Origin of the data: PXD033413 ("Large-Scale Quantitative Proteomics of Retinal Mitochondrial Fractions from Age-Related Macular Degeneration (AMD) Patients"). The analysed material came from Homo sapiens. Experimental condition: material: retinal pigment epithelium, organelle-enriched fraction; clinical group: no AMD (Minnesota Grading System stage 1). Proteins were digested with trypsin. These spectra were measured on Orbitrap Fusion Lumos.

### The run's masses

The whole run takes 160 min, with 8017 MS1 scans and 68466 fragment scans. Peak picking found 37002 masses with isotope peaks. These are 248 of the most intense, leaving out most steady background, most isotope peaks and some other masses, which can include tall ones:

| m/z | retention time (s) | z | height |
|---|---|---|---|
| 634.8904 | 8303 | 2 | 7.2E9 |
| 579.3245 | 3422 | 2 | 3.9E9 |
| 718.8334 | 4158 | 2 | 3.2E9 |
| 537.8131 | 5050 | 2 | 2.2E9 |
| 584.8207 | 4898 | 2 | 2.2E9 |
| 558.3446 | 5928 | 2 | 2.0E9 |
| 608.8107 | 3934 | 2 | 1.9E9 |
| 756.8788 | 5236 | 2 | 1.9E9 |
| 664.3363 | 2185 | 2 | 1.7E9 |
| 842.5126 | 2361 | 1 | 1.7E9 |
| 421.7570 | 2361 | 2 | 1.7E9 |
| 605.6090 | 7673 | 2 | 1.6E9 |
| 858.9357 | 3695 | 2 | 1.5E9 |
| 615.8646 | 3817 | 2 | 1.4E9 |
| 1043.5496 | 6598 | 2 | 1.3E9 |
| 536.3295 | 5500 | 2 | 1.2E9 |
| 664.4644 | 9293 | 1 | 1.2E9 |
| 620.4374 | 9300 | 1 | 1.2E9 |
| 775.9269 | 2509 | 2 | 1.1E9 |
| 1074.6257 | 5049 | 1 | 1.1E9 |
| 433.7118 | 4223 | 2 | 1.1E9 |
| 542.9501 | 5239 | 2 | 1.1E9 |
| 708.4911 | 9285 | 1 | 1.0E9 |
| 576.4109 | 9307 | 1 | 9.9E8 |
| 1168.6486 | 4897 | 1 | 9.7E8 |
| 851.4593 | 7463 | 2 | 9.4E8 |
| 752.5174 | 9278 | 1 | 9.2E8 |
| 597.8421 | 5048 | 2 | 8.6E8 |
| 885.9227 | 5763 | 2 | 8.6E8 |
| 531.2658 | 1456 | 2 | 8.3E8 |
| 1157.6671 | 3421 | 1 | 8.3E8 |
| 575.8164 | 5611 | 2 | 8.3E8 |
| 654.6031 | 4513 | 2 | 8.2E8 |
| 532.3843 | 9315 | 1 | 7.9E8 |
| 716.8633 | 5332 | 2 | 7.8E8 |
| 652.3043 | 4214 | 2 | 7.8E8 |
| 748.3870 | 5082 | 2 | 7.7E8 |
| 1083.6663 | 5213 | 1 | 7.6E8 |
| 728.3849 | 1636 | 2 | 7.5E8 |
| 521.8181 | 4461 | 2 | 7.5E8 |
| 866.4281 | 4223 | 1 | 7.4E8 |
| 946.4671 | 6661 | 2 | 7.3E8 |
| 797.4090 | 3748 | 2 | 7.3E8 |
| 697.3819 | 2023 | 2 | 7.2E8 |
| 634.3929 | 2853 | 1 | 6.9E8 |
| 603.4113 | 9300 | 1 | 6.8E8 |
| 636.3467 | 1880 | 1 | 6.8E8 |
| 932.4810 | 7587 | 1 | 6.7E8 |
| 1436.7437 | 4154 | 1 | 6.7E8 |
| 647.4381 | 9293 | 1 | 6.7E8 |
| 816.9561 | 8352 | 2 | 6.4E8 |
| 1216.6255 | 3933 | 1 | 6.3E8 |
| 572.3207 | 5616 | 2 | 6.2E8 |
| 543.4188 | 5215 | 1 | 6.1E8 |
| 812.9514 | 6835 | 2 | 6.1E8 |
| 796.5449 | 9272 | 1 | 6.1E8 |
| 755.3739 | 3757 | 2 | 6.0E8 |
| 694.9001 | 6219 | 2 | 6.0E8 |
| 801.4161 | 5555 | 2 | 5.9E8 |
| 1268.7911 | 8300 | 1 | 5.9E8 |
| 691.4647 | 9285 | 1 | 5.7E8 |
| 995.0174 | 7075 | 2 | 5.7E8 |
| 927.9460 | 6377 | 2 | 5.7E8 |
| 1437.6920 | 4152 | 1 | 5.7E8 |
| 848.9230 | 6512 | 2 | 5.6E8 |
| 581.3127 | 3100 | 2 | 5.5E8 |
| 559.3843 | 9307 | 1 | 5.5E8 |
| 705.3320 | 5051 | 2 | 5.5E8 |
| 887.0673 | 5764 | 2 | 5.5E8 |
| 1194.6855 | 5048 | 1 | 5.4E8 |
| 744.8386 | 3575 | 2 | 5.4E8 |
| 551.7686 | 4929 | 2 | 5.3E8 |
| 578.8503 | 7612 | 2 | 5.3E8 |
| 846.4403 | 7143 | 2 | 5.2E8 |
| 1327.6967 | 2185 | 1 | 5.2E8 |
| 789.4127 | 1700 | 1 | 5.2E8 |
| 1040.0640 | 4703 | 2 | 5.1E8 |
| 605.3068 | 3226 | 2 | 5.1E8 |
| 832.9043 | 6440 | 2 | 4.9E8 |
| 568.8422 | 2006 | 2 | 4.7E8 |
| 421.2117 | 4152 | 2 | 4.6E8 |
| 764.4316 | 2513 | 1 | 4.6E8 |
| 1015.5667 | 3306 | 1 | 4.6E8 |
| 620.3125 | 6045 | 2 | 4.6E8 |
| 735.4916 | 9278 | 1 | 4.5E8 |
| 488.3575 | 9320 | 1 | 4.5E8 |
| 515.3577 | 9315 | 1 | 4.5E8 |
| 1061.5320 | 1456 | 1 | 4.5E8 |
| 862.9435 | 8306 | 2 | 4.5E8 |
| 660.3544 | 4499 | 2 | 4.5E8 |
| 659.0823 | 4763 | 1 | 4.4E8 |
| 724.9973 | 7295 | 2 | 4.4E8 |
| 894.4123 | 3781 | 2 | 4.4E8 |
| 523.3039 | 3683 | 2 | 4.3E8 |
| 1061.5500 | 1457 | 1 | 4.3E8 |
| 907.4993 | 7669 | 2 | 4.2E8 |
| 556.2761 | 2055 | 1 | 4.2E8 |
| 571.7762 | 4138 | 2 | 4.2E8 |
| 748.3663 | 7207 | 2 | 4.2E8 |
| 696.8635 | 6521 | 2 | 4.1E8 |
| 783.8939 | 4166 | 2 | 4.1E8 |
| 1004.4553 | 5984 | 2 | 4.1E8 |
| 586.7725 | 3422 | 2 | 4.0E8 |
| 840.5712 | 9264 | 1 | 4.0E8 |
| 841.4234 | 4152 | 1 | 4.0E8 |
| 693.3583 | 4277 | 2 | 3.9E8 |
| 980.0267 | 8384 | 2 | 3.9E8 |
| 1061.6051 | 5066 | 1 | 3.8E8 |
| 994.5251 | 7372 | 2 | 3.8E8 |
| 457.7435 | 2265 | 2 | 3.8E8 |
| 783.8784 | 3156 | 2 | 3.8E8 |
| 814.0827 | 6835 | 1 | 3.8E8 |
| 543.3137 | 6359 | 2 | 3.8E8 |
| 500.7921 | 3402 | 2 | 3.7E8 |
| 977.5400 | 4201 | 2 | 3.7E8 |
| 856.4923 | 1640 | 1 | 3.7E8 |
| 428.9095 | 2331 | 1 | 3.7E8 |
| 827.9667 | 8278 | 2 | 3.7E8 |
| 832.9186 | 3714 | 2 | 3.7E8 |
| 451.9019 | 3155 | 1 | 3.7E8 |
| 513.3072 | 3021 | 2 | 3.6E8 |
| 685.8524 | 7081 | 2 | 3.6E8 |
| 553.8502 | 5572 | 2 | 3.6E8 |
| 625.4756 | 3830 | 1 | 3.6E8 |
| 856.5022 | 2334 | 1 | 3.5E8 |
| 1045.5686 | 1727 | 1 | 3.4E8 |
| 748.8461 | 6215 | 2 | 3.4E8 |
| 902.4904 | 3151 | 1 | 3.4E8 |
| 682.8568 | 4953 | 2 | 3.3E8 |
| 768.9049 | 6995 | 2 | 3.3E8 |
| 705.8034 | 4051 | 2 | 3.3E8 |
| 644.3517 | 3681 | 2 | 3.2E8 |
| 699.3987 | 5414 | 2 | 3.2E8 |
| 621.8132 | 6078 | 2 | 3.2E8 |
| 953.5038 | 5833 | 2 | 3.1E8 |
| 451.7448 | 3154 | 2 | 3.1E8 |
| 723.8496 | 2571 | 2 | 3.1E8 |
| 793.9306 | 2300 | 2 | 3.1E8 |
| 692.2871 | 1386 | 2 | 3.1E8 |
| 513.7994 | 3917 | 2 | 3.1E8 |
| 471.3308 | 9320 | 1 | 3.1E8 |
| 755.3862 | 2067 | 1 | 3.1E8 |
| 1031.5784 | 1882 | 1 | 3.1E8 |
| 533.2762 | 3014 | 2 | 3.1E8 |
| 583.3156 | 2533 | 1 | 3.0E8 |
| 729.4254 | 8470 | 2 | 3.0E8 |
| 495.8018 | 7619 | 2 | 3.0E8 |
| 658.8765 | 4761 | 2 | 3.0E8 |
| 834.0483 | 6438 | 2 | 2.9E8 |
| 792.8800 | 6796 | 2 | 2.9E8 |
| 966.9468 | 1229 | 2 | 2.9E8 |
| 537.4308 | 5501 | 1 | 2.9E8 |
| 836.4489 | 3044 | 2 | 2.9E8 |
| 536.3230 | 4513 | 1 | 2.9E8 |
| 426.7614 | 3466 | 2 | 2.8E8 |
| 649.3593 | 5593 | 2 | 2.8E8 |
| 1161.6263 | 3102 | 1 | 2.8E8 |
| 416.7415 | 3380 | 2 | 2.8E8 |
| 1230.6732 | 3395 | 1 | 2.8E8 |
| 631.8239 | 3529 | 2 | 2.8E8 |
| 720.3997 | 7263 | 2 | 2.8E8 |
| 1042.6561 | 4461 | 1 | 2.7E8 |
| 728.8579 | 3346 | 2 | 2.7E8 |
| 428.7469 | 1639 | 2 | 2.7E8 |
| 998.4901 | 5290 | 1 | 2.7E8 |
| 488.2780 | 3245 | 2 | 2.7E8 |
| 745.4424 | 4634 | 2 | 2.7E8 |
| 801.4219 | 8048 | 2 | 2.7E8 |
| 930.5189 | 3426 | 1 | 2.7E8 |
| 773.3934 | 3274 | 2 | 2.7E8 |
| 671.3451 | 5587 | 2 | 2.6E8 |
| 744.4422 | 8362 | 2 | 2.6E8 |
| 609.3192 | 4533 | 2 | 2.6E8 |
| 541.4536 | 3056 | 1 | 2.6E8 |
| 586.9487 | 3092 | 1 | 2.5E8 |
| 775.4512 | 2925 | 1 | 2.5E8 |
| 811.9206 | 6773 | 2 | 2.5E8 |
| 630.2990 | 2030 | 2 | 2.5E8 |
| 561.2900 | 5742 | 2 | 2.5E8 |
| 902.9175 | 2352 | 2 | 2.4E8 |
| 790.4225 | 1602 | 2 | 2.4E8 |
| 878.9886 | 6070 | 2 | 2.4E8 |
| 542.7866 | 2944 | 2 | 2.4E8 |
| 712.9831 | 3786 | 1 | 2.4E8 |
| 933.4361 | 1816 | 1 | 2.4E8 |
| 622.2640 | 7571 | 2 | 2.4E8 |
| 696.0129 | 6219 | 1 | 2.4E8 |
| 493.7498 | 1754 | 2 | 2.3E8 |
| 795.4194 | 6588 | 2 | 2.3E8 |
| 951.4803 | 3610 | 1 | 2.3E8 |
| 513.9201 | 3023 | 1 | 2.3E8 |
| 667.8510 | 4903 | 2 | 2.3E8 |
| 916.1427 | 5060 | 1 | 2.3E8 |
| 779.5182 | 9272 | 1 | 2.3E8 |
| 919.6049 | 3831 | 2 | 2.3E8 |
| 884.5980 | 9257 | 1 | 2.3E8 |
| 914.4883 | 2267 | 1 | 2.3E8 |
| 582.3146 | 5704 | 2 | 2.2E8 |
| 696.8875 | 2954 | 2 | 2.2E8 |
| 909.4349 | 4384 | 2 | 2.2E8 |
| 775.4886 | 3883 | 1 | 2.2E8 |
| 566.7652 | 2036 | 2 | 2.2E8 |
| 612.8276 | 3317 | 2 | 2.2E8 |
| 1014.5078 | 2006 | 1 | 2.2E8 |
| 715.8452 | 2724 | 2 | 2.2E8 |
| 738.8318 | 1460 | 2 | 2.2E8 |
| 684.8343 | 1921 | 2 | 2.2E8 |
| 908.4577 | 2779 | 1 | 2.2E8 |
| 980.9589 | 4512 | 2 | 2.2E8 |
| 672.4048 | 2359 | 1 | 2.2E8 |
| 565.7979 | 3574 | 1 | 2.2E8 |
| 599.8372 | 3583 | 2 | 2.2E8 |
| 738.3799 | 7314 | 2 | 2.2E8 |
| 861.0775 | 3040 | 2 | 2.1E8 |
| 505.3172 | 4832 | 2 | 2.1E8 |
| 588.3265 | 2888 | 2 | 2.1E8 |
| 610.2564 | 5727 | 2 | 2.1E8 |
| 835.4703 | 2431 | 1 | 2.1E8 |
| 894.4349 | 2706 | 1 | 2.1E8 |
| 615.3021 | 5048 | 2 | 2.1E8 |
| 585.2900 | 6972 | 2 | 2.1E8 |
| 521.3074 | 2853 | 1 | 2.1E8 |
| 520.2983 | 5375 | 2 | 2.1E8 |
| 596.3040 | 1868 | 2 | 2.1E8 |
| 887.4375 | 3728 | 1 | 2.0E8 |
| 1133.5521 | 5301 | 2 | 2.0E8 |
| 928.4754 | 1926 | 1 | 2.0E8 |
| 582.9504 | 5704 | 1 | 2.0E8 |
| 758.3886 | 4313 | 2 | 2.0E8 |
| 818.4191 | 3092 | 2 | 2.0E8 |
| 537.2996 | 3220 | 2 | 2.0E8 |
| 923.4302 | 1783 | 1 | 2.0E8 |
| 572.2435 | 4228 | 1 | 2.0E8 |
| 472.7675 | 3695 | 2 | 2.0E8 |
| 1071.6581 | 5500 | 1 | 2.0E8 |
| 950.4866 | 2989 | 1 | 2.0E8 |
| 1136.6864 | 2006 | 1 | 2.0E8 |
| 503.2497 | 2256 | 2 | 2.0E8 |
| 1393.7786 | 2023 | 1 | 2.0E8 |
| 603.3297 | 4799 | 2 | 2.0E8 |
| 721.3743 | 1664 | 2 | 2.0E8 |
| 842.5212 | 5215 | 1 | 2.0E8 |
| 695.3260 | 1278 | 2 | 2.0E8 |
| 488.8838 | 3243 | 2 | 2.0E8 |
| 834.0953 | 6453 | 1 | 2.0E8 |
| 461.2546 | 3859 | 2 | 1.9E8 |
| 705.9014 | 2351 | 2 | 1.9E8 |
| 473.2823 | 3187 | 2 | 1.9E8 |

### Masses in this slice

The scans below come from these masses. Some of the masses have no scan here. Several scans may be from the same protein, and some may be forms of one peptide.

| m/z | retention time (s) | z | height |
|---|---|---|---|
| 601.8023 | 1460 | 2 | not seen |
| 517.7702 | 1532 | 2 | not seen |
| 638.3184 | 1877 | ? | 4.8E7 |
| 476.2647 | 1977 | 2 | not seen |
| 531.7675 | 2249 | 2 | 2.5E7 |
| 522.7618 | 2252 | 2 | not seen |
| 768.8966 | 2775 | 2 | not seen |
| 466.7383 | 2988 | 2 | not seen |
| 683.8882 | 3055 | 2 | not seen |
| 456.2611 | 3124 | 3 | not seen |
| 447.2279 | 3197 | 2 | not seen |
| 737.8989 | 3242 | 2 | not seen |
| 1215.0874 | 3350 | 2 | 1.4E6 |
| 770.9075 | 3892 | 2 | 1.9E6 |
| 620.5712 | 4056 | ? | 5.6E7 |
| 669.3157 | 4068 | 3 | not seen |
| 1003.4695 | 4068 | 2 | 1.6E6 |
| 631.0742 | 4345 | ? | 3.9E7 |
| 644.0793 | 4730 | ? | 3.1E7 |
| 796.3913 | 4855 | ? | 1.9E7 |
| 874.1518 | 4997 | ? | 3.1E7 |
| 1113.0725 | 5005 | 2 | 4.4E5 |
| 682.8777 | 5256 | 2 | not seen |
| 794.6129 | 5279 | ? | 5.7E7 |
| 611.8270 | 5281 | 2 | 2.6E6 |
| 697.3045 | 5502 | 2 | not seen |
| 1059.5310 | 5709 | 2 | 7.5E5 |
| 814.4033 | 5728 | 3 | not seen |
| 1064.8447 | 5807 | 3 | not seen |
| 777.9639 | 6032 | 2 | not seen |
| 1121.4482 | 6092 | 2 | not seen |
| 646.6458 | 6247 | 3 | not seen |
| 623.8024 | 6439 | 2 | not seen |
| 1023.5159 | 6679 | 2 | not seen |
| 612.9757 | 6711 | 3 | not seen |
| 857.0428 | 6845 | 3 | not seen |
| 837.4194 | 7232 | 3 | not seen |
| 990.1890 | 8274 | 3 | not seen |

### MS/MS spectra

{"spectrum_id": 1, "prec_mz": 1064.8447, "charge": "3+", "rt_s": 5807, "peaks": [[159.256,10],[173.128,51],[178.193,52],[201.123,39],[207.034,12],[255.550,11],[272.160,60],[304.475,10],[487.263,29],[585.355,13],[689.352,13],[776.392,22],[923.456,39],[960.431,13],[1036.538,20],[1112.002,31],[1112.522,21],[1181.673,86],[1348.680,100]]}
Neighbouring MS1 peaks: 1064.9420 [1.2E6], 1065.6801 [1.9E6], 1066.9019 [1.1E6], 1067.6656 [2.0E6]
Top candidate: TVAISDAAQLPHDYC(cam)TTPGGTLFSTTPGGTR (prob. 0.90)
Matched peaks: 1348.680 = y(14), 272.160 = b(3), 173.128 = a(2), 923.456 = y(9), 201.123 = b(2), 1112.002 = y(21)++, 487.263 = y(5), 776.392 = y(8), 1036.538 = y(10), 689.352 = y(7)

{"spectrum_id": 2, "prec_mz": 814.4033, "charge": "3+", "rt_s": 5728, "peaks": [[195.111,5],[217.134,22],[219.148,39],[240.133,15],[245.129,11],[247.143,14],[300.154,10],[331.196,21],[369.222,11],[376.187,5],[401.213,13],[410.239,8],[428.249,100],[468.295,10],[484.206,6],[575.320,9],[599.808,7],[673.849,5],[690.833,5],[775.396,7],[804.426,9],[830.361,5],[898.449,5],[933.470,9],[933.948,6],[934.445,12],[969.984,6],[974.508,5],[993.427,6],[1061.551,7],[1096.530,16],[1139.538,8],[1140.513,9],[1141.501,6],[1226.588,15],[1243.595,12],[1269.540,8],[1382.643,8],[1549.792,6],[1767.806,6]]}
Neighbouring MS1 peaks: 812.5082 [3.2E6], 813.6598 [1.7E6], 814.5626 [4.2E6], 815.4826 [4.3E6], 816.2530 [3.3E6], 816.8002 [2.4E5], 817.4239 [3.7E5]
Top candidate: FVEKEDLLSHFYETGAFPPSK (prob. 0.99)
Matched peaks: 428.249 = y(4), 219.148 = a(2), 217.134 = internal FP-CO, 331.196 = y(3), 1096.530 = y(10), 1226.588 = y(11)-NH3, 247.143 = b(2), 1243.595 = y(11), 934.445 = b(16)++ iso1, 245.129 = internal FP, 804.426 = y(8), 933.470 = y(9), 575.320 = y(5), 410.239 = y(4)-H2O, 1139.538 = b(20)-NH3++, 1061.551 = b(9), 599.808 = b(10)++, 933.948 = b(16)++, 690.833 = y(12)++, 974.508 = b(8), 376.187 = b(3), 195.111 = internal PP

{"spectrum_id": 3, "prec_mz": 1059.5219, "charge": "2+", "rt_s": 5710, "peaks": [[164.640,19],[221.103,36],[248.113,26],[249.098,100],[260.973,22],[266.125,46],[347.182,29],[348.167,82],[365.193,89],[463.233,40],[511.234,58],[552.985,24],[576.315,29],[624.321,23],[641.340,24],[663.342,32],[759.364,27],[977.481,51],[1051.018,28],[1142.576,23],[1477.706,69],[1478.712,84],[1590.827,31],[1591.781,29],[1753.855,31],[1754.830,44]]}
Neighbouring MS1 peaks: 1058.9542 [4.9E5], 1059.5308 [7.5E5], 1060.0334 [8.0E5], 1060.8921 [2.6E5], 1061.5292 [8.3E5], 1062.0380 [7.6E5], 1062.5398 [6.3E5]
Top candidate: QHVYIGSAGLDWQSLGQMK (prob. 0.90)
Matched peaks: 249.098 = b(2)-NH3, 365.193 = b(3), 1478.712 = y(14) iso1, 348.167 = b(3)-NH3, 1477.706 = y(14), 511.234 = b(4)-NH3, 977.481 = y(8), 266.125 = b(2), 463.233 = y(4), 1753.855 = y(16), 576.315 = y(5), 347.182 = b(3)-H2O, 1051.018 = p-NH3++, 248.113 = b(2)-H2O, 641.340 = b(5)

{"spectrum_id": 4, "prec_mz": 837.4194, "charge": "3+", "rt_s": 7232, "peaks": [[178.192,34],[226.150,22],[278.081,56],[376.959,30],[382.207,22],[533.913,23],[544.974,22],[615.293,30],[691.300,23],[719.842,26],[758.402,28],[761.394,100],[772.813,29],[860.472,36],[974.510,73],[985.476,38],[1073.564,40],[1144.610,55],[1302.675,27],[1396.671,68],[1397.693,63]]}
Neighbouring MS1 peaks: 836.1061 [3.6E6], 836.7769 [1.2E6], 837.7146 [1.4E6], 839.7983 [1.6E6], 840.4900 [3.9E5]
Top candidate: EKLEDPDPGVQSAAVNVIC(cam)ELAR (prob. 0.90)
Matched peaks: 761.394 = y(6), 974.510 = y(8), 1144.610 = y(10), 1073.564 = y(9), 860.472 = y(7), 615.293 = b(5), 1302.675 = y(12), 382.207 = internal PGVQ

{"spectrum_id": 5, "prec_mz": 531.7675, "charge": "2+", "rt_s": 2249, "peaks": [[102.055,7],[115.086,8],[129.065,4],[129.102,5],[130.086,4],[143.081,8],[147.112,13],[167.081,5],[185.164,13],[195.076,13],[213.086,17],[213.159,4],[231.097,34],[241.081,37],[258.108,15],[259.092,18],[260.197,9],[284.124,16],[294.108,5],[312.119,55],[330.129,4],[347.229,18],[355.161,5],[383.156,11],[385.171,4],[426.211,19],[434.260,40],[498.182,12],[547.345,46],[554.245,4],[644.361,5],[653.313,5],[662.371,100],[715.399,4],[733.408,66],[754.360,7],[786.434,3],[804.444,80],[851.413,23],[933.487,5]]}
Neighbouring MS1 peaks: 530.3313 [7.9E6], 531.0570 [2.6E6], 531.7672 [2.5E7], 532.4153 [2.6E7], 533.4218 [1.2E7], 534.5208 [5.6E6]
Top candidate: EEAADLSSLK (prob. 0.99)
Matched peaks: 662.371 = y(6), 804.444 = y(8), 733.408 = y(7), 312.119 = b(3)-H2O, 547.345 = y(5), 434.260 = y(4), 241.081 = b(2)-H2O, 231.097 = a(2), 347.229 = y(3), 259.092 = b(2), 258.108 = internal AAD, 147.112 = y(1), 498.182 = b(5)-H2O, 383.156 = b(4)-H2O, 260.197 = y(2), 115.086 = internal AA-CO, 143.081 = internal AA, 102.055 = a(1), 129.102 = y(1)-H2O, 644.361 = y(6)-H2O, 933.487 = y(9), 330.129 = b(3), 130.086 = y(1)-NH3, 715.399 = y(7)-H2O, 786.434 = y(8)-H2O

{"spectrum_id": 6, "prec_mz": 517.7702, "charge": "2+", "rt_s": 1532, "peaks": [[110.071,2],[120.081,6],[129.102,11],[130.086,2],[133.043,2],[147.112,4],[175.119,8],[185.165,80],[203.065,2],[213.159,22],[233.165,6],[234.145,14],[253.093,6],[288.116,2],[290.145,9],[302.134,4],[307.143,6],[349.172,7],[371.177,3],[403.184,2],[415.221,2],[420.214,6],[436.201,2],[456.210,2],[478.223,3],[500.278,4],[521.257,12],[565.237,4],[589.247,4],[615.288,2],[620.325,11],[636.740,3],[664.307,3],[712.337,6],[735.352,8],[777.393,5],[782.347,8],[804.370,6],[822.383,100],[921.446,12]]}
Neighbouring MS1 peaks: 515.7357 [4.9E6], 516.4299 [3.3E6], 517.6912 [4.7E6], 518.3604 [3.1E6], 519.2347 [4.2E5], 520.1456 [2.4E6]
Top candidate: LVSDVTADSK (prob. 0.99)
Matched peaks: 822.383 = y(8), 185.165 = a(2), 213.159 = b(2), 234.145 = y(2), 921.446 = y(9), 521.257 = y(5), 129.102 = y(1)-H2O, 620.325 = y(6), 735.352 = y(7), 349.172 = y(3), 804.370 = y(8)-H2O, 147.112 = y(1), 302.134 = internal VSD, 415.221 = b(4), 403.184 = y(4)-NH3, 203.065 = internal SD, 130.086 = y(1)-NH3

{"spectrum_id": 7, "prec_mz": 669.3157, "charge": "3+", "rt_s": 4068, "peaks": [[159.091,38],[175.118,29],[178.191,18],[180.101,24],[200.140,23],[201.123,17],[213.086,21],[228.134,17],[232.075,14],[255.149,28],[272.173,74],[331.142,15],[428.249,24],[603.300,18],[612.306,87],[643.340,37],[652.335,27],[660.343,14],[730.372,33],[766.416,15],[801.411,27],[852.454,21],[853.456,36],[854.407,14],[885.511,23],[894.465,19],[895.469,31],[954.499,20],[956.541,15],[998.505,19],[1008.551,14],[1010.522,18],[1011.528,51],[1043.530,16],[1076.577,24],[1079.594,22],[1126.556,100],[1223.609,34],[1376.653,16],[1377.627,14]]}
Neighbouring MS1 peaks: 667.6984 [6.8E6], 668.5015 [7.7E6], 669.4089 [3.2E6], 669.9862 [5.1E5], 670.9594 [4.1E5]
Top candidate: WLC(cam)AVSMDELASPHHPR (prob. 0.90)
Matched peaks: 272.173 = y(2), 159.091 = imm(W), 643.340 = y(5), 730.372 = y(6), 175.118 = y(1), 801.411 = y(7), 1043.530 = y(9), 331.142 = internal C(cam)AV

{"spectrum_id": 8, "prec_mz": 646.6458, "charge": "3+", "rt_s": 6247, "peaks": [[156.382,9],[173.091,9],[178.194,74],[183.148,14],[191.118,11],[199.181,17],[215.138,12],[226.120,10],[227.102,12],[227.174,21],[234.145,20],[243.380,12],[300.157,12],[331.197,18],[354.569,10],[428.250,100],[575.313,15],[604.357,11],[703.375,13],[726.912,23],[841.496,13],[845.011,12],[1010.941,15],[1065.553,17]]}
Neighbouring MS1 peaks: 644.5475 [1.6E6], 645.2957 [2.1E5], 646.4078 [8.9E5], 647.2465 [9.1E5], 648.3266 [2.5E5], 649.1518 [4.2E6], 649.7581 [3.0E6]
Compared with scan 2, this peptide measures about 503.27 Da lighter. Recurring here: that scan's y(3), y(4) and y(5).
Top candidate: EDLLSHFYETGAFPPSK (prob. 0.90)
Matched peaks: 428.250 = y(4), 234.145 = y(2), 331.197 = y(3), 575.313 = y(5), 703.375 = y(7)

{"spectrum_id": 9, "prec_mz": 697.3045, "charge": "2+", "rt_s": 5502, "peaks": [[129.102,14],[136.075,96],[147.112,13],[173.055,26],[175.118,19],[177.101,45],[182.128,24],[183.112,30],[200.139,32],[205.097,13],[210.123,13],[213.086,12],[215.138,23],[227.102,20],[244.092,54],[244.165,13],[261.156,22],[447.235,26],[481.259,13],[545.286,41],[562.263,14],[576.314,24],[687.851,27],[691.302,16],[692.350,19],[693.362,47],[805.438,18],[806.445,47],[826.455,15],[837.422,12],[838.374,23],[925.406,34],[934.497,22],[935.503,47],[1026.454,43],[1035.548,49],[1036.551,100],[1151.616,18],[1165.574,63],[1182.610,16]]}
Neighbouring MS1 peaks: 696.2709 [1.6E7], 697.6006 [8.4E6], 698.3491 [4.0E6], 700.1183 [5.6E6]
Top candidate: GFYTSFEDWGGK (prob. 0.99)
Matched peaks: 136.075 = imm(Y), 177.101 = a(2), 1026.454 = y(9), 925.406 = y(8), 447.235 = y(4), 838.374 = y(7), 261.156 = y(3), 691.302 = y(6), 562.263 = y(5), 129.102 = y(1)-H2O, 147.112 = y(1), 205.097 = b(2)

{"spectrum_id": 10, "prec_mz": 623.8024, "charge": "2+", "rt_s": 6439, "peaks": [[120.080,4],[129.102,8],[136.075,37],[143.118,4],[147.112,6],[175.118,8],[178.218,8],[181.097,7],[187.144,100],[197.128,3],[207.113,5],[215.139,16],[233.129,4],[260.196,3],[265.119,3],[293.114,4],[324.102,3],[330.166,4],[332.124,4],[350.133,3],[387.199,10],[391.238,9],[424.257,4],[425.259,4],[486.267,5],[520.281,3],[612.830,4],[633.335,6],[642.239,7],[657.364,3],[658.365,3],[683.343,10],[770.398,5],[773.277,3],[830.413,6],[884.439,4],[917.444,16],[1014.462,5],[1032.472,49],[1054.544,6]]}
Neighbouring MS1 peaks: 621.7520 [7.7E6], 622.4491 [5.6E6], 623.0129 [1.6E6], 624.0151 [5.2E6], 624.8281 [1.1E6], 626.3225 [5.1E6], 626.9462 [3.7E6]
Top candidate: TLDSFYEMLK (prob. 0.99)
Matched peaks: 187.144 = a(2), 1032.472 = y(8), 136.075 = imm(Y), 215.139 = b(2), 917.444 = y(7), 683.343 = y(5), 391.238 = y(3), 129.102 = y(1)-H2O, 147.112 = y(1), 830.413 = y(6), 1014.462 = y(8)-H2O, 293.114 = internal YE, 120.080 = imm(F), 330.166 = b(3), 332.124 = internal DSF-H2O, 520.281 = y(4), 260.196 = y(2), 350.133 = internal DSF, 265.119 = internal YE-CO, 197.128 = b(2)-H2O

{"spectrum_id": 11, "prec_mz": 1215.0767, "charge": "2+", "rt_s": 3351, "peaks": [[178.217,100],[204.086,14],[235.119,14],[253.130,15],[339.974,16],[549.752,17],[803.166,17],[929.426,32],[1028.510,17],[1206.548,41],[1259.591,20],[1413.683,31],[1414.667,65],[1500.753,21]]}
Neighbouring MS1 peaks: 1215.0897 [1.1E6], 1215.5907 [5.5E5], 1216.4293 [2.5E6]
Top candidate: GKEEELQDVRDQLEQAQEER (prob. 0.60)
Matched peaks: 1206.548 = p-NH3++, 929.426 = b(8), 1500.753 = y(12), 1028.510 = b(9)

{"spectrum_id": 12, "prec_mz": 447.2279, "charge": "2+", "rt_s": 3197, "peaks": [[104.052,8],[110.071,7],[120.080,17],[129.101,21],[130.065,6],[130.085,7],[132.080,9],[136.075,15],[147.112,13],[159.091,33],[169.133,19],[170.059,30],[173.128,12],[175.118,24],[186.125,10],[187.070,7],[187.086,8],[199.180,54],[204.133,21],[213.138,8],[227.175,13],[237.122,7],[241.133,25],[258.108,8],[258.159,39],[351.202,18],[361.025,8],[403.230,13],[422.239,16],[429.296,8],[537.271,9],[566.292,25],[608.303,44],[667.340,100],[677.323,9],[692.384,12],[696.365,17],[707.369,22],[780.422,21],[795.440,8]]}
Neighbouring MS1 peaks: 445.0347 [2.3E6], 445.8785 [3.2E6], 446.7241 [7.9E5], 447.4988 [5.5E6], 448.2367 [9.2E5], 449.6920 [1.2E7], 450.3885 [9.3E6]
Top candidate: WVADAFGK (prob. 0.99)
Matched peaks: 608.303 = y(6), 258.159 = a(2), 159.091 = imm(W), 707.369 = y(7), 204.133 = y(2), 129.101 = y(1)-H2O, 351.202 = y(3), 120.080 = imm(F), 422.239 = y(4), 147.112 = y(1), 186.125 = y(2)-H2O, 537.271 = y(5), 258.108 = internal ADA, 130.085 = y(1)-NH3

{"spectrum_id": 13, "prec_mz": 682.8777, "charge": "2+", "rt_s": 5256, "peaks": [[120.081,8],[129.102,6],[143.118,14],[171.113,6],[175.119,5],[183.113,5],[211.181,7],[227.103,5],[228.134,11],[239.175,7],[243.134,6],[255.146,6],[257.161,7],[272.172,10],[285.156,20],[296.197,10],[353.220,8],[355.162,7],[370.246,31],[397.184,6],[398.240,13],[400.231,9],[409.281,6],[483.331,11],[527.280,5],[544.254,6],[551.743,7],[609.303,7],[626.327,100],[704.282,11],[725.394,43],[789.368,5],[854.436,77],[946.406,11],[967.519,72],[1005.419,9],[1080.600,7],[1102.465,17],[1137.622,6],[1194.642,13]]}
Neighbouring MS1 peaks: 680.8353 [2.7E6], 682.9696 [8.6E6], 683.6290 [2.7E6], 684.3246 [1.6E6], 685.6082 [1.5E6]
Top candidate: GLGGLLEVPEQPR (prob. 0.99)
Matched peaks: 626.327 = y(5), 854.436 = y(7), 967.519 = y(8), 725.394 = y(6), 370.246 = a(5), 285.156 = b(4), 143.118 = a(2), 398.240 = b(5), 1194.642 = y(11), 228.134 = b(3), 272.172 = y(2), 400.231 = y(3), 609.303 = y(5)-NH3, 355.162 = internal PEQ, 1080.600 = y(9), 257.161 = a(4), 171.113 = b(2), 255.146 = y(2)-NH3, 243.134 = internal LE, 1137.622 = y(10), 175.119 = y(1), 227.103 = internal PE

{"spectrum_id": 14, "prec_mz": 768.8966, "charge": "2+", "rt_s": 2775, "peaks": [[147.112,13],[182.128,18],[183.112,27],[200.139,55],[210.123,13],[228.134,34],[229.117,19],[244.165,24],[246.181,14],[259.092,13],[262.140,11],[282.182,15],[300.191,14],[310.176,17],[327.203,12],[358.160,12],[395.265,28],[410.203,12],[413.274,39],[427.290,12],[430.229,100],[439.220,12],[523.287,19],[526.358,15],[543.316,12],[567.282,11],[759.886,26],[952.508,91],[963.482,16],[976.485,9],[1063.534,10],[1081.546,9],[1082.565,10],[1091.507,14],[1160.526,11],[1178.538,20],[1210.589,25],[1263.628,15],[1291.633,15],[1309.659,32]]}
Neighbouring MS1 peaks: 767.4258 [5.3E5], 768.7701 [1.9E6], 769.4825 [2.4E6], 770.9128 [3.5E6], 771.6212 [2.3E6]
Top candidate: QVVEEPSPQLPADK (prob. 0.99)
Matched peaks: 430.229 = y(4), 952.508 = y(9), 200.139 = a(2), 228.134 = b(2), 1309.659 = y(12), 759.886 = p-H2O++, 1210.589 = y(11), 229.117 = internal VE, 523.287 = internal PSPQL, 310.176 = b(3)-NH3, 282.182 = internal LPA, 210.123 = b(2)-H2O, 259.092 = internal EE, 147.112 = y(1), 358.160 = internal VEE, 439.220 = b(4)-NH3, 410.203 = internal PSPQ, 327.203 = b(3), 543.316 = y(5), 567.282 = b(5)-H2O, 262.140 = y(2), 1063.534 = y(10)-H2O, 1081.546 = y(10)

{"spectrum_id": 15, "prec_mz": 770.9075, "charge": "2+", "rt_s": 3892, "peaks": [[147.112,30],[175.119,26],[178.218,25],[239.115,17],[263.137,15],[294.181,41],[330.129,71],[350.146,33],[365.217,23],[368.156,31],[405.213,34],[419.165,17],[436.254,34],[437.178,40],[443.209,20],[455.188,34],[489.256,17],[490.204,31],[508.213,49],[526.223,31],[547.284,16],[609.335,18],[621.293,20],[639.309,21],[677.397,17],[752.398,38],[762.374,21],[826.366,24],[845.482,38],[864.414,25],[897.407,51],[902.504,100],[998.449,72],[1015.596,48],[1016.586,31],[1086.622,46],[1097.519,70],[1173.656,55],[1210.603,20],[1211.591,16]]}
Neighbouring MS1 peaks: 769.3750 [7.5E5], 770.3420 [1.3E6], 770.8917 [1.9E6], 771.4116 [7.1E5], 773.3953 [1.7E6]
Top candidate: ETHSALGPALQAAFK (prob. 0.99)
Matched peaks: 902.504 = y(9), 1173.656 = y(12), 508.213 = b(5)-H2O, 1015.596 = y(10), 1086.622 = y(11), 294.181 = y(2), 437.178 = b(4)-H2O, 845.482 = y(8), 436.254 = y(4), 455.188 = b(4), 350.146 = b(3)-H2O, 368.156 = b(3), 526.223 = b(5), 147.112 = y(1), 864.414 = b(9), 365.217 = y(3), 639.309 = b(6), 621.293 = b(6)-H2O, 239.115 = internal TH, 489.256 = b(10)++, 677.397 = y(6), 547.284 = y(5)-NH3
Likely also present: DDVIVTASNFSSER, charge 2, m/z 770.37; its peaks: 175.119 = y(1), 330.129 = b(3), 443.209 = b(4), 826.366 = y(7), 897.407 = y(8), 998.449 = y(9), 1097.519 = y(10), 1210.603 = y(11)

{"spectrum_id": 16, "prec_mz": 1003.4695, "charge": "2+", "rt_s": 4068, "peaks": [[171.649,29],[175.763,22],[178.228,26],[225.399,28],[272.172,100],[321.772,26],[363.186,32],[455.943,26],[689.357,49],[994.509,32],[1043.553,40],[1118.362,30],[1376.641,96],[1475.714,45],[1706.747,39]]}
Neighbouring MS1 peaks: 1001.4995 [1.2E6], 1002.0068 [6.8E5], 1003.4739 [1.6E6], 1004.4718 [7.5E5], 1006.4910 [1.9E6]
Top candidate: WLC(cam)AVSMDELASPHHPR (prob. 0.90)
Matched peaks: 272.172 = y(2), 1376.641 = y(12), 1475.714 = y(13), 1043.553 = y(9)

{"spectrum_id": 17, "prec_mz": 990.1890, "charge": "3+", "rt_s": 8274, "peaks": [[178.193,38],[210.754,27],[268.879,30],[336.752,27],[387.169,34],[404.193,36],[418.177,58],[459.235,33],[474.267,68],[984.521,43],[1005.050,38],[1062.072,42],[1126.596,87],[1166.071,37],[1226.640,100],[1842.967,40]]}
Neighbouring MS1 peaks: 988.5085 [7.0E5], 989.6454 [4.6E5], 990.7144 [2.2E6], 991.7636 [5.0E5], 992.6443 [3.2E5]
Top candidate: QFQLSIENLNQPVLLFGRPQGDGEIR (prob. 0.60)
Matched peaks: 1126.596 = y(20)++, 474.267 = y(4), 984.521 = p-NH3+++, 1062.072 = y(19)++, 1005.050 = y(18)++, 404.193 = b(3), 387.169 = b(3)-NH3

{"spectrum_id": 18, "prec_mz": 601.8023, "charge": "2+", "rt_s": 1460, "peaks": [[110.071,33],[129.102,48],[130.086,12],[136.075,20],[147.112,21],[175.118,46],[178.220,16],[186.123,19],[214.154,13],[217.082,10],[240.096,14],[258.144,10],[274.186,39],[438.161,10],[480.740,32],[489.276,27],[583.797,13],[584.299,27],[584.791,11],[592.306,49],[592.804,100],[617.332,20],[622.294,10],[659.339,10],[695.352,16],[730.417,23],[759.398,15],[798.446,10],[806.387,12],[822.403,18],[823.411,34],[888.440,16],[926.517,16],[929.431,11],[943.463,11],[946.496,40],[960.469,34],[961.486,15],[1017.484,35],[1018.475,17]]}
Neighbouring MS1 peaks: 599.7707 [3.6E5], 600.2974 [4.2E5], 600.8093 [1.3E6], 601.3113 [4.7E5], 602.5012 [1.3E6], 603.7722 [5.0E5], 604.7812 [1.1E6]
Top candidate: GKEEELQDVR (prob. 0.99)
Matched peaks: 175.118 = y(1), 274.186 = y(2), 1017.484 = y(8), 186.123 = b(2), 888.440 = y(7), 759.398 = y(6)

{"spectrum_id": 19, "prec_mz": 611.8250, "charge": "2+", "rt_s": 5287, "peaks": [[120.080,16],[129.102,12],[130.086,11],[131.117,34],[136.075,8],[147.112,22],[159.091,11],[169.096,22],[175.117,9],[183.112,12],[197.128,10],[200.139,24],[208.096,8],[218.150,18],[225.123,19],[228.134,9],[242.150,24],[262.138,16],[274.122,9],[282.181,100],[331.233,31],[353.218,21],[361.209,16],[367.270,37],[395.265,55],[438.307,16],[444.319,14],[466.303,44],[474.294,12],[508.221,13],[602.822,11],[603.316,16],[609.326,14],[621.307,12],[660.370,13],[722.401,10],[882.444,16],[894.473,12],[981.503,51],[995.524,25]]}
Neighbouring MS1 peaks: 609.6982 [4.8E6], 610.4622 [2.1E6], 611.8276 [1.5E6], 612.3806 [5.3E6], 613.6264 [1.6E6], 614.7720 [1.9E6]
Top candidate: LQSSFWIVDK (prob. 0.99)
Matched peaks: 981.503 = y(8), 242.150 = b(2), 147.112 = y(1), 225.123 = b(2)-NH3, 361.209 = y(3), 120.080 = imm(F), 262.138 = y(2), 603.316 = p-NH3++, 660.370 = y(5), 508.221 = internal SSFW, 474.294 = y(4), 894.473 = y(7), 129.102 = y(1)-H2O, 602.822 = p-H2O++, 159.091 = imm(W), 130.086 = y(1)-NH3

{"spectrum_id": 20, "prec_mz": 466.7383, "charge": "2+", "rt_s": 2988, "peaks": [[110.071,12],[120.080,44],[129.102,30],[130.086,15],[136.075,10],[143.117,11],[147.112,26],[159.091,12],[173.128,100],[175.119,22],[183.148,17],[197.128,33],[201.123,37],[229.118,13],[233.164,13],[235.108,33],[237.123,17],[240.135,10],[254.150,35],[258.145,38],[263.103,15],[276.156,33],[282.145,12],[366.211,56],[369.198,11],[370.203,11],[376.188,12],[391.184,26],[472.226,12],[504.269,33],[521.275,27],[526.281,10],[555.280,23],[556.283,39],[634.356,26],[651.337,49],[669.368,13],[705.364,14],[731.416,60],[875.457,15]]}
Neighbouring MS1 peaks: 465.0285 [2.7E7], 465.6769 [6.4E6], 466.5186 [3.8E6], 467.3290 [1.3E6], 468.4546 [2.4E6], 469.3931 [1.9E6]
Top candidate: GE(-h2o)IFLDEK (prob. 0.85)
Matched peaks: 651.337 = y(5), 120.080 = imm(F), 258.145 = y(2)-H2O, 254.150 = a(3), 276.156 = y(2), 504.269 = y(4), 129.102 = y(1)-H2O, 147.112 = y(1), 391.184 = y(3), 875.457 = y(7), 130.086 = y(1)-NH3, 282.145 = b(3), 376.188 = internal FLD

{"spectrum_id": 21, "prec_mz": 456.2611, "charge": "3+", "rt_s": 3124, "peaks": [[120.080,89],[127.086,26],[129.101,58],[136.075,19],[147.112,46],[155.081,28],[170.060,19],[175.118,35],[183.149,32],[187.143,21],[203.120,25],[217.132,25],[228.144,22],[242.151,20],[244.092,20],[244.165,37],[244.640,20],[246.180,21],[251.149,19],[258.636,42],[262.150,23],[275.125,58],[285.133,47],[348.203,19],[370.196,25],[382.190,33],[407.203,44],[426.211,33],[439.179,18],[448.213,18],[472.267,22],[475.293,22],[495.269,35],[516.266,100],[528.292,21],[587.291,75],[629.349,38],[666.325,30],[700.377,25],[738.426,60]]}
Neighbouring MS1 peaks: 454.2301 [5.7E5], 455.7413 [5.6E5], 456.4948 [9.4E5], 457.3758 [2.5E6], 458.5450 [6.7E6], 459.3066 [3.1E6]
Top candidate: HHLQIPIHFPK (prob. 0.99)
Matched peaks: 516.266 = b(4), 120.080 = imm(F), 738.426 = y(6), 129.101 = y(1)-H2O, 275.125 = b(2), 147.112 = y(1), 258.636 = b(4)++, 629.349 = b(5), 244.165 = y(2), 495.269 = internal PIHF, 370.196 = b(3)-H2O, 528.292 = y(4), 348.203 = internal PIH

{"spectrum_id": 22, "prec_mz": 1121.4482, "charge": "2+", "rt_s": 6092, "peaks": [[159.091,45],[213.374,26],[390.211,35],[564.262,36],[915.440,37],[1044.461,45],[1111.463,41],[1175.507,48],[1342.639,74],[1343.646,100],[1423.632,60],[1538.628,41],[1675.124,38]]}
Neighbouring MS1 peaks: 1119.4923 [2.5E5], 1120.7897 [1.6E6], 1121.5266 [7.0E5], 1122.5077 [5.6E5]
Top candidate: WDC(cam)GGQDTFMENYFTSQR (prob. 0.90)
Matched peaks: 1423.632 = y(11), 1175.507 = y(9), 159.091 = imm(W), 1044.461 = y(8), 1538.628 = y(12), 915.440 = y(7), 390.211 = y(3)

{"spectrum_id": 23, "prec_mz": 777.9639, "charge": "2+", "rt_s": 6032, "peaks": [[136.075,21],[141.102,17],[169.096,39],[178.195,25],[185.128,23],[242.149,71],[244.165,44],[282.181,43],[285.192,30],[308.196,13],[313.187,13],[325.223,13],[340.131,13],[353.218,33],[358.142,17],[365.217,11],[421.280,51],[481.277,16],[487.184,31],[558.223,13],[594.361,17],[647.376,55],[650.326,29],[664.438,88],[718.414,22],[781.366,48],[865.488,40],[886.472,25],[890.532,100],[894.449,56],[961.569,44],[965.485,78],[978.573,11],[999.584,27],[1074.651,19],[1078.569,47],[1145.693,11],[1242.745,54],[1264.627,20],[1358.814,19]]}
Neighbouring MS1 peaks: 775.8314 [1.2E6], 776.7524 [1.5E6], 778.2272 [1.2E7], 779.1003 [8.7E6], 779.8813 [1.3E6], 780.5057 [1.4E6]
Top candidate: LAGAPALAPEPPLIPK (prob. 0.99)
Matched peaks: 890.532 = y(8), 664.438 = y(6), 242.149 = b(3), 647.376 = internal PEPPLI, 1242.745 = y(12), 421.280 = internal PPLI, 244.165 = y(2), 961.569 = y(9), 282.181 = internal PAL, 169.096 = internal AP, 353.218 = internal APAL, 285.192 = a(4), 185.128 = b(2), 1074.651 = y(10), 141.102 = internal AP-CO, 594.361 = b(7), 481.277 = b(6), 308.196 = internal PPL, 313.187 = b(4), 1145.693 = y(11)
Likely also present: GSFGELALMYNTPR, charge 2, m/z 778.38; its peaks: 650.326 = y(5), 781.366 = y(6), 894.449 = y(7), 965.485 = y(8), 1078.569 = y(9), 1264.627 = y(11)

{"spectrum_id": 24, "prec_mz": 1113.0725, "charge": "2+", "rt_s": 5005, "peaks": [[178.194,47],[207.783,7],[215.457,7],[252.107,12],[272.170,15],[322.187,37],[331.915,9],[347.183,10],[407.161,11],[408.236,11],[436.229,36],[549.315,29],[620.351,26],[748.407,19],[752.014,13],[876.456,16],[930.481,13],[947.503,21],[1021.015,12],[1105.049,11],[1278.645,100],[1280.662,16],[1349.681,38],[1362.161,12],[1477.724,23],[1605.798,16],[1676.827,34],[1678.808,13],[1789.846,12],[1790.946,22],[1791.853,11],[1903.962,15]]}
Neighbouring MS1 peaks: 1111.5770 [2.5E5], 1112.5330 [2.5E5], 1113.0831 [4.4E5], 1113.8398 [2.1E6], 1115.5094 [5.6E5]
Top candidate: ALHNLAQQAPEFSATQVFPR (prob. 0.90)
Matched peaks: 1278.645 = y(11), 1349.681 = y(12), 322.187 = b(3), 436.229 = b(4), 1676.827 = y(15), 549.315 = b(5), 620.351 = b(6), 947.503 = b(9), 748.407 = b(7), 1605.798 = y(14), 1903.962 = y(17), 272.170 = y(2), 930.481 = b(9)-NH3, 252.107 = internal HN, 1021.015 = y(18)++, 408.236 = a(4)

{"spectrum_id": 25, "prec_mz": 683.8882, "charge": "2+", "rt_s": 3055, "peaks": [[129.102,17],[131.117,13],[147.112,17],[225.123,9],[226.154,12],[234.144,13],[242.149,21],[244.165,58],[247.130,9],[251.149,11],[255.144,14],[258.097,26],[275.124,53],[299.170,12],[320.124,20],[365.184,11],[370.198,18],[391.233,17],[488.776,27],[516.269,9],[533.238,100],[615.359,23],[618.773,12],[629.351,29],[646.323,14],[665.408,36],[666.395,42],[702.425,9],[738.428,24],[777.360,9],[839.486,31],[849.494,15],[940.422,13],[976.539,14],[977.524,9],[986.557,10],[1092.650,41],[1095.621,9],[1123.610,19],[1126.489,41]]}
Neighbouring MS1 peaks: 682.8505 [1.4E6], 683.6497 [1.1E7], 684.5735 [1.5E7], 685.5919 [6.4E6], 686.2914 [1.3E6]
Same neutral mass as scan 21, at another charge. Shared peaks include scan 21's b(2), b(4), b(5), y(1), y(2) and y(6).
Top candidate: HHLQIPIHFPK (prob. 0.99)
Matched peaks: 244.165 = y(2), 275.124 = b(2), 1092.650 = y(9), 839.486 = b(7), 629.351 = b(5), 488.776 = b(8)++, 738.428 = y(6), 615.359 = y(10)++, 242.149 = internal LQ, 1123.610 = b(9), 370.198 = b(3)-H2O, 391.233 = y(3), 129.102 = y(1)-H2O, 147.112 = y(1), 976.539 = b(8), 226.154 = y(2)-H2O, 251.149 = internal HL, 247.130 = a(2), 1095.621 = a(9), 516.269 = b(4)

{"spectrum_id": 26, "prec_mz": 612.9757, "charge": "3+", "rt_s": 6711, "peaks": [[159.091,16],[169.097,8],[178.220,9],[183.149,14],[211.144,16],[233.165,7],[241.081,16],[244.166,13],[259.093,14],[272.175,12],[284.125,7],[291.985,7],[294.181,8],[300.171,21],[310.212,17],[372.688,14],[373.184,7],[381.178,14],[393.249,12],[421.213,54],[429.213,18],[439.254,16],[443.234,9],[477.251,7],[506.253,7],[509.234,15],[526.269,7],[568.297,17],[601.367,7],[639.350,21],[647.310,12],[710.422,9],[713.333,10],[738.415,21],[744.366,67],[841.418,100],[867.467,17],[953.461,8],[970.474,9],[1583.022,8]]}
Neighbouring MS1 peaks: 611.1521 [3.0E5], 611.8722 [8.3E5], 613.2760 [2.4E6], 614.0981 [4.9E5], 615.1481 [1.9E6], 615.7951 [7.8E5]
Top candidate: LWEPLVEEPPADQWK (prob. 0.99)
Matched peaks: 841.418 = y(7), 744.366 = y(6), 421.213 = y(7)++, 738.415 = b(6), 639.350 = b(5), 300.171 = b(2), 429.213 = b(3), 568.297 = internal PLVEE, 310.212 = internal PLV, 867.467 = b(7), 159.091 = imm(W), 241.081 = internal EE-H2O, 439.254 = internal EPLV, 211.144 = internal PL, 509.234 = internal PPADQ, 259.093 = internal EE, 372.688 = y(6)++, 381.178 = internal PPAD, 183.149 = internal PL-CO, 647.310 = y(5), 272.175 = a(2), 710.422 = a(6), 169.097 = internal PA, 526.269 = b(4), 284.125 = internal PAD

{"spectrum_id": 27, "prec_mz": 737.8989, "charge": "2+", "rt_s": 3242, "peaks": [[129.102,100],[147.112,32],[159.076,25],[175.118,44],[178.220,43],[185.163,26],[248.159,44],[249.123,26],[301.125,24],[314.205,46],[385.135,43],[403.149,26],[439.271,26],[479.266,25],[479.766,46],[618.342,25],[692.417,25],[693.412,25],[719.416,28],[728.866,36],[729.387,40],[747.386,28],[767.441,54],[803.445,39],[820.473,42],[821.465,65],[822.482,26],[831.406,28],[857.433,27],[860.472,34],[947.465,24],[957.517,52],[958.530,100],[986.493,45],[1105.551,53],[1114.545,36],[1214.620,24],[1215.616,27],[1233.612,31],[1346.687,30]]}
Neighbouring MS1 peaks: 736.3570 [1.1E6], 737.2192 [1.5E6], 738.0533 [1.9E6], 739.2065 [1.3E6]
Top candidate: KLQNMLEEQLTK (prob. 0.99)
Matched peaks: 129.102 = y(1)-H2O, 1105.551 = y(9), 986.493 = b(8), 248.159 = y(2), 729.387 = p-NH3++, 1114.545 = b(9), 860.472 = y(7), 147.112 = y(1), 1233.612 = y(10), 1346.687 = y(11), 747.386 = y(6), 1215.616 = y(10)-H2O, 618.342 = y(5)

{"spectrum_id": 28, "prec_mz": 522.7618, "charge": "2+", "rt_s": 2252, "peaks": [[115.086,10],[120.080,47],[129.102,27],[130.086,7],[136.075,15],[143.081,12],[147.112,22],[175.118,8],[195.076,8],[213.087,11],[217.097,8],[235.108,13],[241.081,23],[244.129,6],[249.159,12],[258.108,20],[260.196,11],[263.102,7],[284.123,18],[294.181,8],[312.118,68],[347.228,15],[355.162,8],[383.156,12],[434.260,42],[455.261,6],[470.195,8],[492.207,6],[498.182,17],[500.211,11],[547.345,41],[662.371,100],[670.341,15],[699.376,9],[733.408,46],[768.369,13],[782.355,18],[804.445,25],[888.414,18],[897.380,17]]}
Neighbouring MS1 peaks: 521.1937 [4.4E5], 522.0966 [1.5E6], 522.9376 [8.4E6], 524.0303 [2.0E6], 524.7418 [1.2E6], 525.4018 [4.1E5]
Top candidate: E(-h2o)EAADLSSLK (prob. 0.45); else EE(-h2o)AADLSSLK (prob. 0.45)
Matched peaks (first sequence): 662.371 = y(6), 312.118 = b(3), 733.408 = y(7), 434.260 = y(4), 547.345 = y(5), 129.102 = y(1)-H2O, 804.445 = y(8), 241.081 = b(2), 147.112 = y(1), 258.108 = internal AAD, 284.123 = a(3), 498.182 = b(5), 347.228 = y(3), 383.156 = b(4), 143.081 = internal AA, 213.087 = a(2), 260.196 = y(2), 115.086 = internal AA-CO, 355.162 = a(4), 130.086 = y(1)-NH3

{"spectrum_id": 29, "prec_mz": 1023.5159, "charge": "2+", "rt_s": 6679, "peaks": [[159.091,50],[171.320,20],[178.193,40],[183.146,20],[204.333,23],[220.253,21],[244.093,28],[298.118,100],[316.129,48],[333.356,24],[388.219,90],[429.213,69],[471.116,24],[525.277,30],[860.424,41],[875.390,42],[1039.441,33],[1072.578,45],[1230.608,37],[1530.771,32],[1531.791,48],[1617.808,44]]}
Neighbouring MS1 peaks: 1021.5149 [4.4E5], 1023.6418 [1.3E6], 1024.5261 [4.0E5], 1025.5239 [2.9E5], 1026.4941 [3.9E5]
Top candidate: (ac)-SWLSSSQGVVLTAYHPSGK (prob. 0.90)
Matched peaks: 298.118 = b(2)-H2O, 388.219 = y(4), 429.213 = b(3), 159.091 = imm(W), 316.129 = b(2), 1072.578 = y(10), 1617.808 = y(16), 875.390 = b(8), 860.424 = y(8), 525.277 = y(5)

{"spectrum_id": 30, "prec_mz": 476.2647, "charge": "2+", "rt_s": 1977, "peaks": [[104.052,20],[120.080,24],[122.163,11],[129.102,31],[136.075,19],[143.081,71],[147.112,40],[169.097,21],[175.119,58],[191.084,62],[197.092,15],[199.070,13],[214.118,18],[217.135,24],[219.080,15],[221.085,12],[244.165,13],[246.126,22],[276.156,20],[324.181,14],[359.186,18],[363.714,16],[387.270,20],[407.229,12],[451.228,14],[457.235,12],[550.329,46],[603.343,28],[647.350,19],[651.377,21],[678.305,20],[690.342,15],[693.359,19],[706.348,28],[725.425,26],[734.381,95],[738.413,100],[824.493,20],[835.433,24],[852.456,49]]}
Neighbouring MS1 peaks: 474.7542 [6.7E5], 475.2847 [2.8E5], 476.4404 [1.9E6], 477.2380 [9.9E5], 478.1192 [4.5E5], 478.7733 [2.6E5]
Top candidate: VNSTYLVR (prob. 0.99)
Matched peaks: 738.413 = y(6), 175.119 = y(1), 852.456 = y(7), 550.329 = y(4), 835.433 = y(7)-NH3, 651.377 = y(5), 387.270 = y(3), 136.075 = imm(Y), 214.118 = b(2), 197.092 = b(2)-NH3

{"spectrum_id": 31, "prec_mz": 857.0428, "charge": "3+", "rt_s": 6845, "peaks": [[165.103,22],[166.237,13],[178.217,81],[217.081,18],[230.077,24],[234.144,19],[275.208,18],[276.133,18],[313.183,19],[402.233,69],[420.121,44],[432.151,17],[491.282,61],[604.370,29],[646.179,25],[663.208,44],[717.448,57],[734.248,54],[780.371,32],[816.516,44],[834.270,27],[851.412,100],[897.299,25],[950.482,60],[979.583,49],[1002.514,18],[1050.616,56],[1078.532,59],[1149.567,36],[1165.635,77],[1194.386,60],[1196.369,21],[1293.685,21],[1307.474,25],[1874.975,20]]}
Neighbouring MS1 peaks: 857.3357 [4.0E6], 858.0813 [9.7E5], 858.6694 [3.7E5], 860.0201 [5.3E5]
Top candidate: NDDDSSEAMNDILAQVATNTETSK (prob. 0.90)
Matched peaks: 851.412 = y(8), 950.482 = y(9), 1194.386 = b(11), 1078.532 = y(10), 1149.567 = y(11), 780.371 = y(7), 834.270 = b(8), 1307.474 = b(12), 230.077 = b(2), 234.144 = y(2), 432.151 = internal AMND

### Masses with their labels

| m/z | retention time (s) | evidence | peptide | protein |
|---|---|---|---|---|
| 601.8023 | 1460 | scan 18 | GKEEELQDVR | GRIPAP1 |
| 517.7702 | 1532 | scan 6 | LVSDVTADSK | PLD5 |
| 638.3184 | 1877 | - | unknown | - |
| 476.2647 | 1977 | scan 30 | VNSTYLVR | VAV3 |
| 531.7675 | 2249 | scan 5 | EEAADLSSLK | PRXL2A |
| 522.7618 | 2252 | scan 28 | E(-h2o)EAADLSSLK (site uncertain) | PRXL2A |
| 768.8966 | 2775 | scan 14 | QVVEEPSPQLPADK | MAP2K6 |
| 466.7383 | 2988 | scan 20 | GE(-h2o)IFLDEK | PRXL2A |
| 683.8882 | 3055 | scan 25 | HHLQIPIHFPK | GSTK1 |
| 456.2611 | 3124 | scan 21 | HHLQIPIHFPK | GSTK1 |
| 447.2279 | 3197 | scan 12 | WVADAFGK | CLCN4 |
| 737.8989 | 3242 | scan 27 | KLQNMLEEQLTK | GRIPAP1 |
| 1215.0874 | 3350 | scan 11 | GKEEELQDVRDQLEQAQEER (uncertain) | GRIPAP1, if the peptide is right |
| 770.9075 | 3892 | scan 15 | ETHSALGPALQAAFK | SEC24B |
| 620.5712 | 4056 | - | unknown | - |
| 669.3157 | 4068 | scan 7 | WLC(cam)AVSMDELASPHHPR | ARFGEF2 |
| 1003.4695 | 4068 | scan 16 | WLC(cam)AVSMDELASPHHPR | ARFGEF2 |
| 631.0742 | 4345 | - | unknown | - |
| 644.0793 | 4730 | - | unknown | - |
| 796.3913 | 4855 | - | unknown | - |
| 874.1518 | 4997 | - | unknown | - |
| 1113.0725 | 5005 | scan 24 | ALHNLAQQAPEFSATQVFPR | TBCD |
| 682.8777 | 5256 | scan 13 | GLGGLLEVPEQPR | WDR81 |
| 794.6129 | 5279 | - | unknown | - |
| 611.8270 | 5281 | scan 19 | LQSSFWIVDK | PLD5 |
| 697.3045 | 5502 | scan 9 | GFYTSFEDWGGK | CRYBG1 |
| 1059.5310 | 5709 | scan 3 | QHVYIGSAGLDWQSLGQMK | PLD5 |
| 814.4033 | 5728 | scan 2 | FVEKEDLLSHFYETGAFPPSK | LPGAT1 |
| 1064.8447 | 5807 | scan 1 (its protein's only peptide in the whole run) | TVAISDAAQLPHDYC(cam)TTPGGTLFSTTPGGTR | EIF4EBP2 (rests on one peptide) |
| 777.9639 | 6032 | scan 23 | LAGAPALAPEPPLIPK | WDR81 |
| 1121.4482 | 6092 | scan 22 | WDC(cam)GGQDTFMENYFTSQR | RRAGA (or a close relative) |
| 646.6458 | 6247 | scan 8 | EDLLSHFYETGAFPPSK | LPGAT1 |
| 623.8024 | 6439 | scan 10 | TLDSFYEMLK | ITPRIP |
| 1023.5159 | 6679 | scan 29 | (ac)-SWLSSSQGVVLTAYHPSGK | ARHGAP18 |
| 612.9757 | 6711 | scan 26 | LWEPLVEEPPADQWK | NDUFA5 |
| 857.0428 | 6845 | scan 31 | NDDDSSEAMNDILAQVATNTETSK | AP1G1 |
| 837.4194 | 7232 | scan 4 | EKLEDPDPGVQSAAVNVIC(cam)ELAR | AP3D1 |
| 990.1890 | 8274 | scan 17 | QFQLSIENLNQPVLLFGRPQGDGEIR (uncertain) | VAV3, if the peptide is right |

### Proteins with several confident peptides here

- Scans 2 and 8: 2 peptides of Acyl-CoA:lysophosphatidylglycerol acyltransferase 1 (LPGAT1, Q92604). These scans cover residues 307-327 of its 370 residues.
- Scans 3, 6 and 19: 3 peptides of Inactive phospholipase D5 (PLD5, Q8N7P1). These scans cover residues 185-194 and 219-247 of its 536 residues.
- Scans 5, 20 and 28: 2 peptides of Peroxiredoxin-like 2A (PRXL2A, Q9BRX8). These scans cover residues 90-99 and 130-137 of its 229 residues.
- Scans 13 and 23: 2 peptides of WD repeat-containing protein 81 (WDR81, Q562E7). These scans cover residues 592-607 and 744-756 of its 1941 residues.
- Scans 18 and 27: 2 peptides of GRIP1-associated protein 1 (GRIPAP1, Q4V328). These scans cover residues 560-569 and 794-805 of its 841 residues. Scan 11 may belong here too.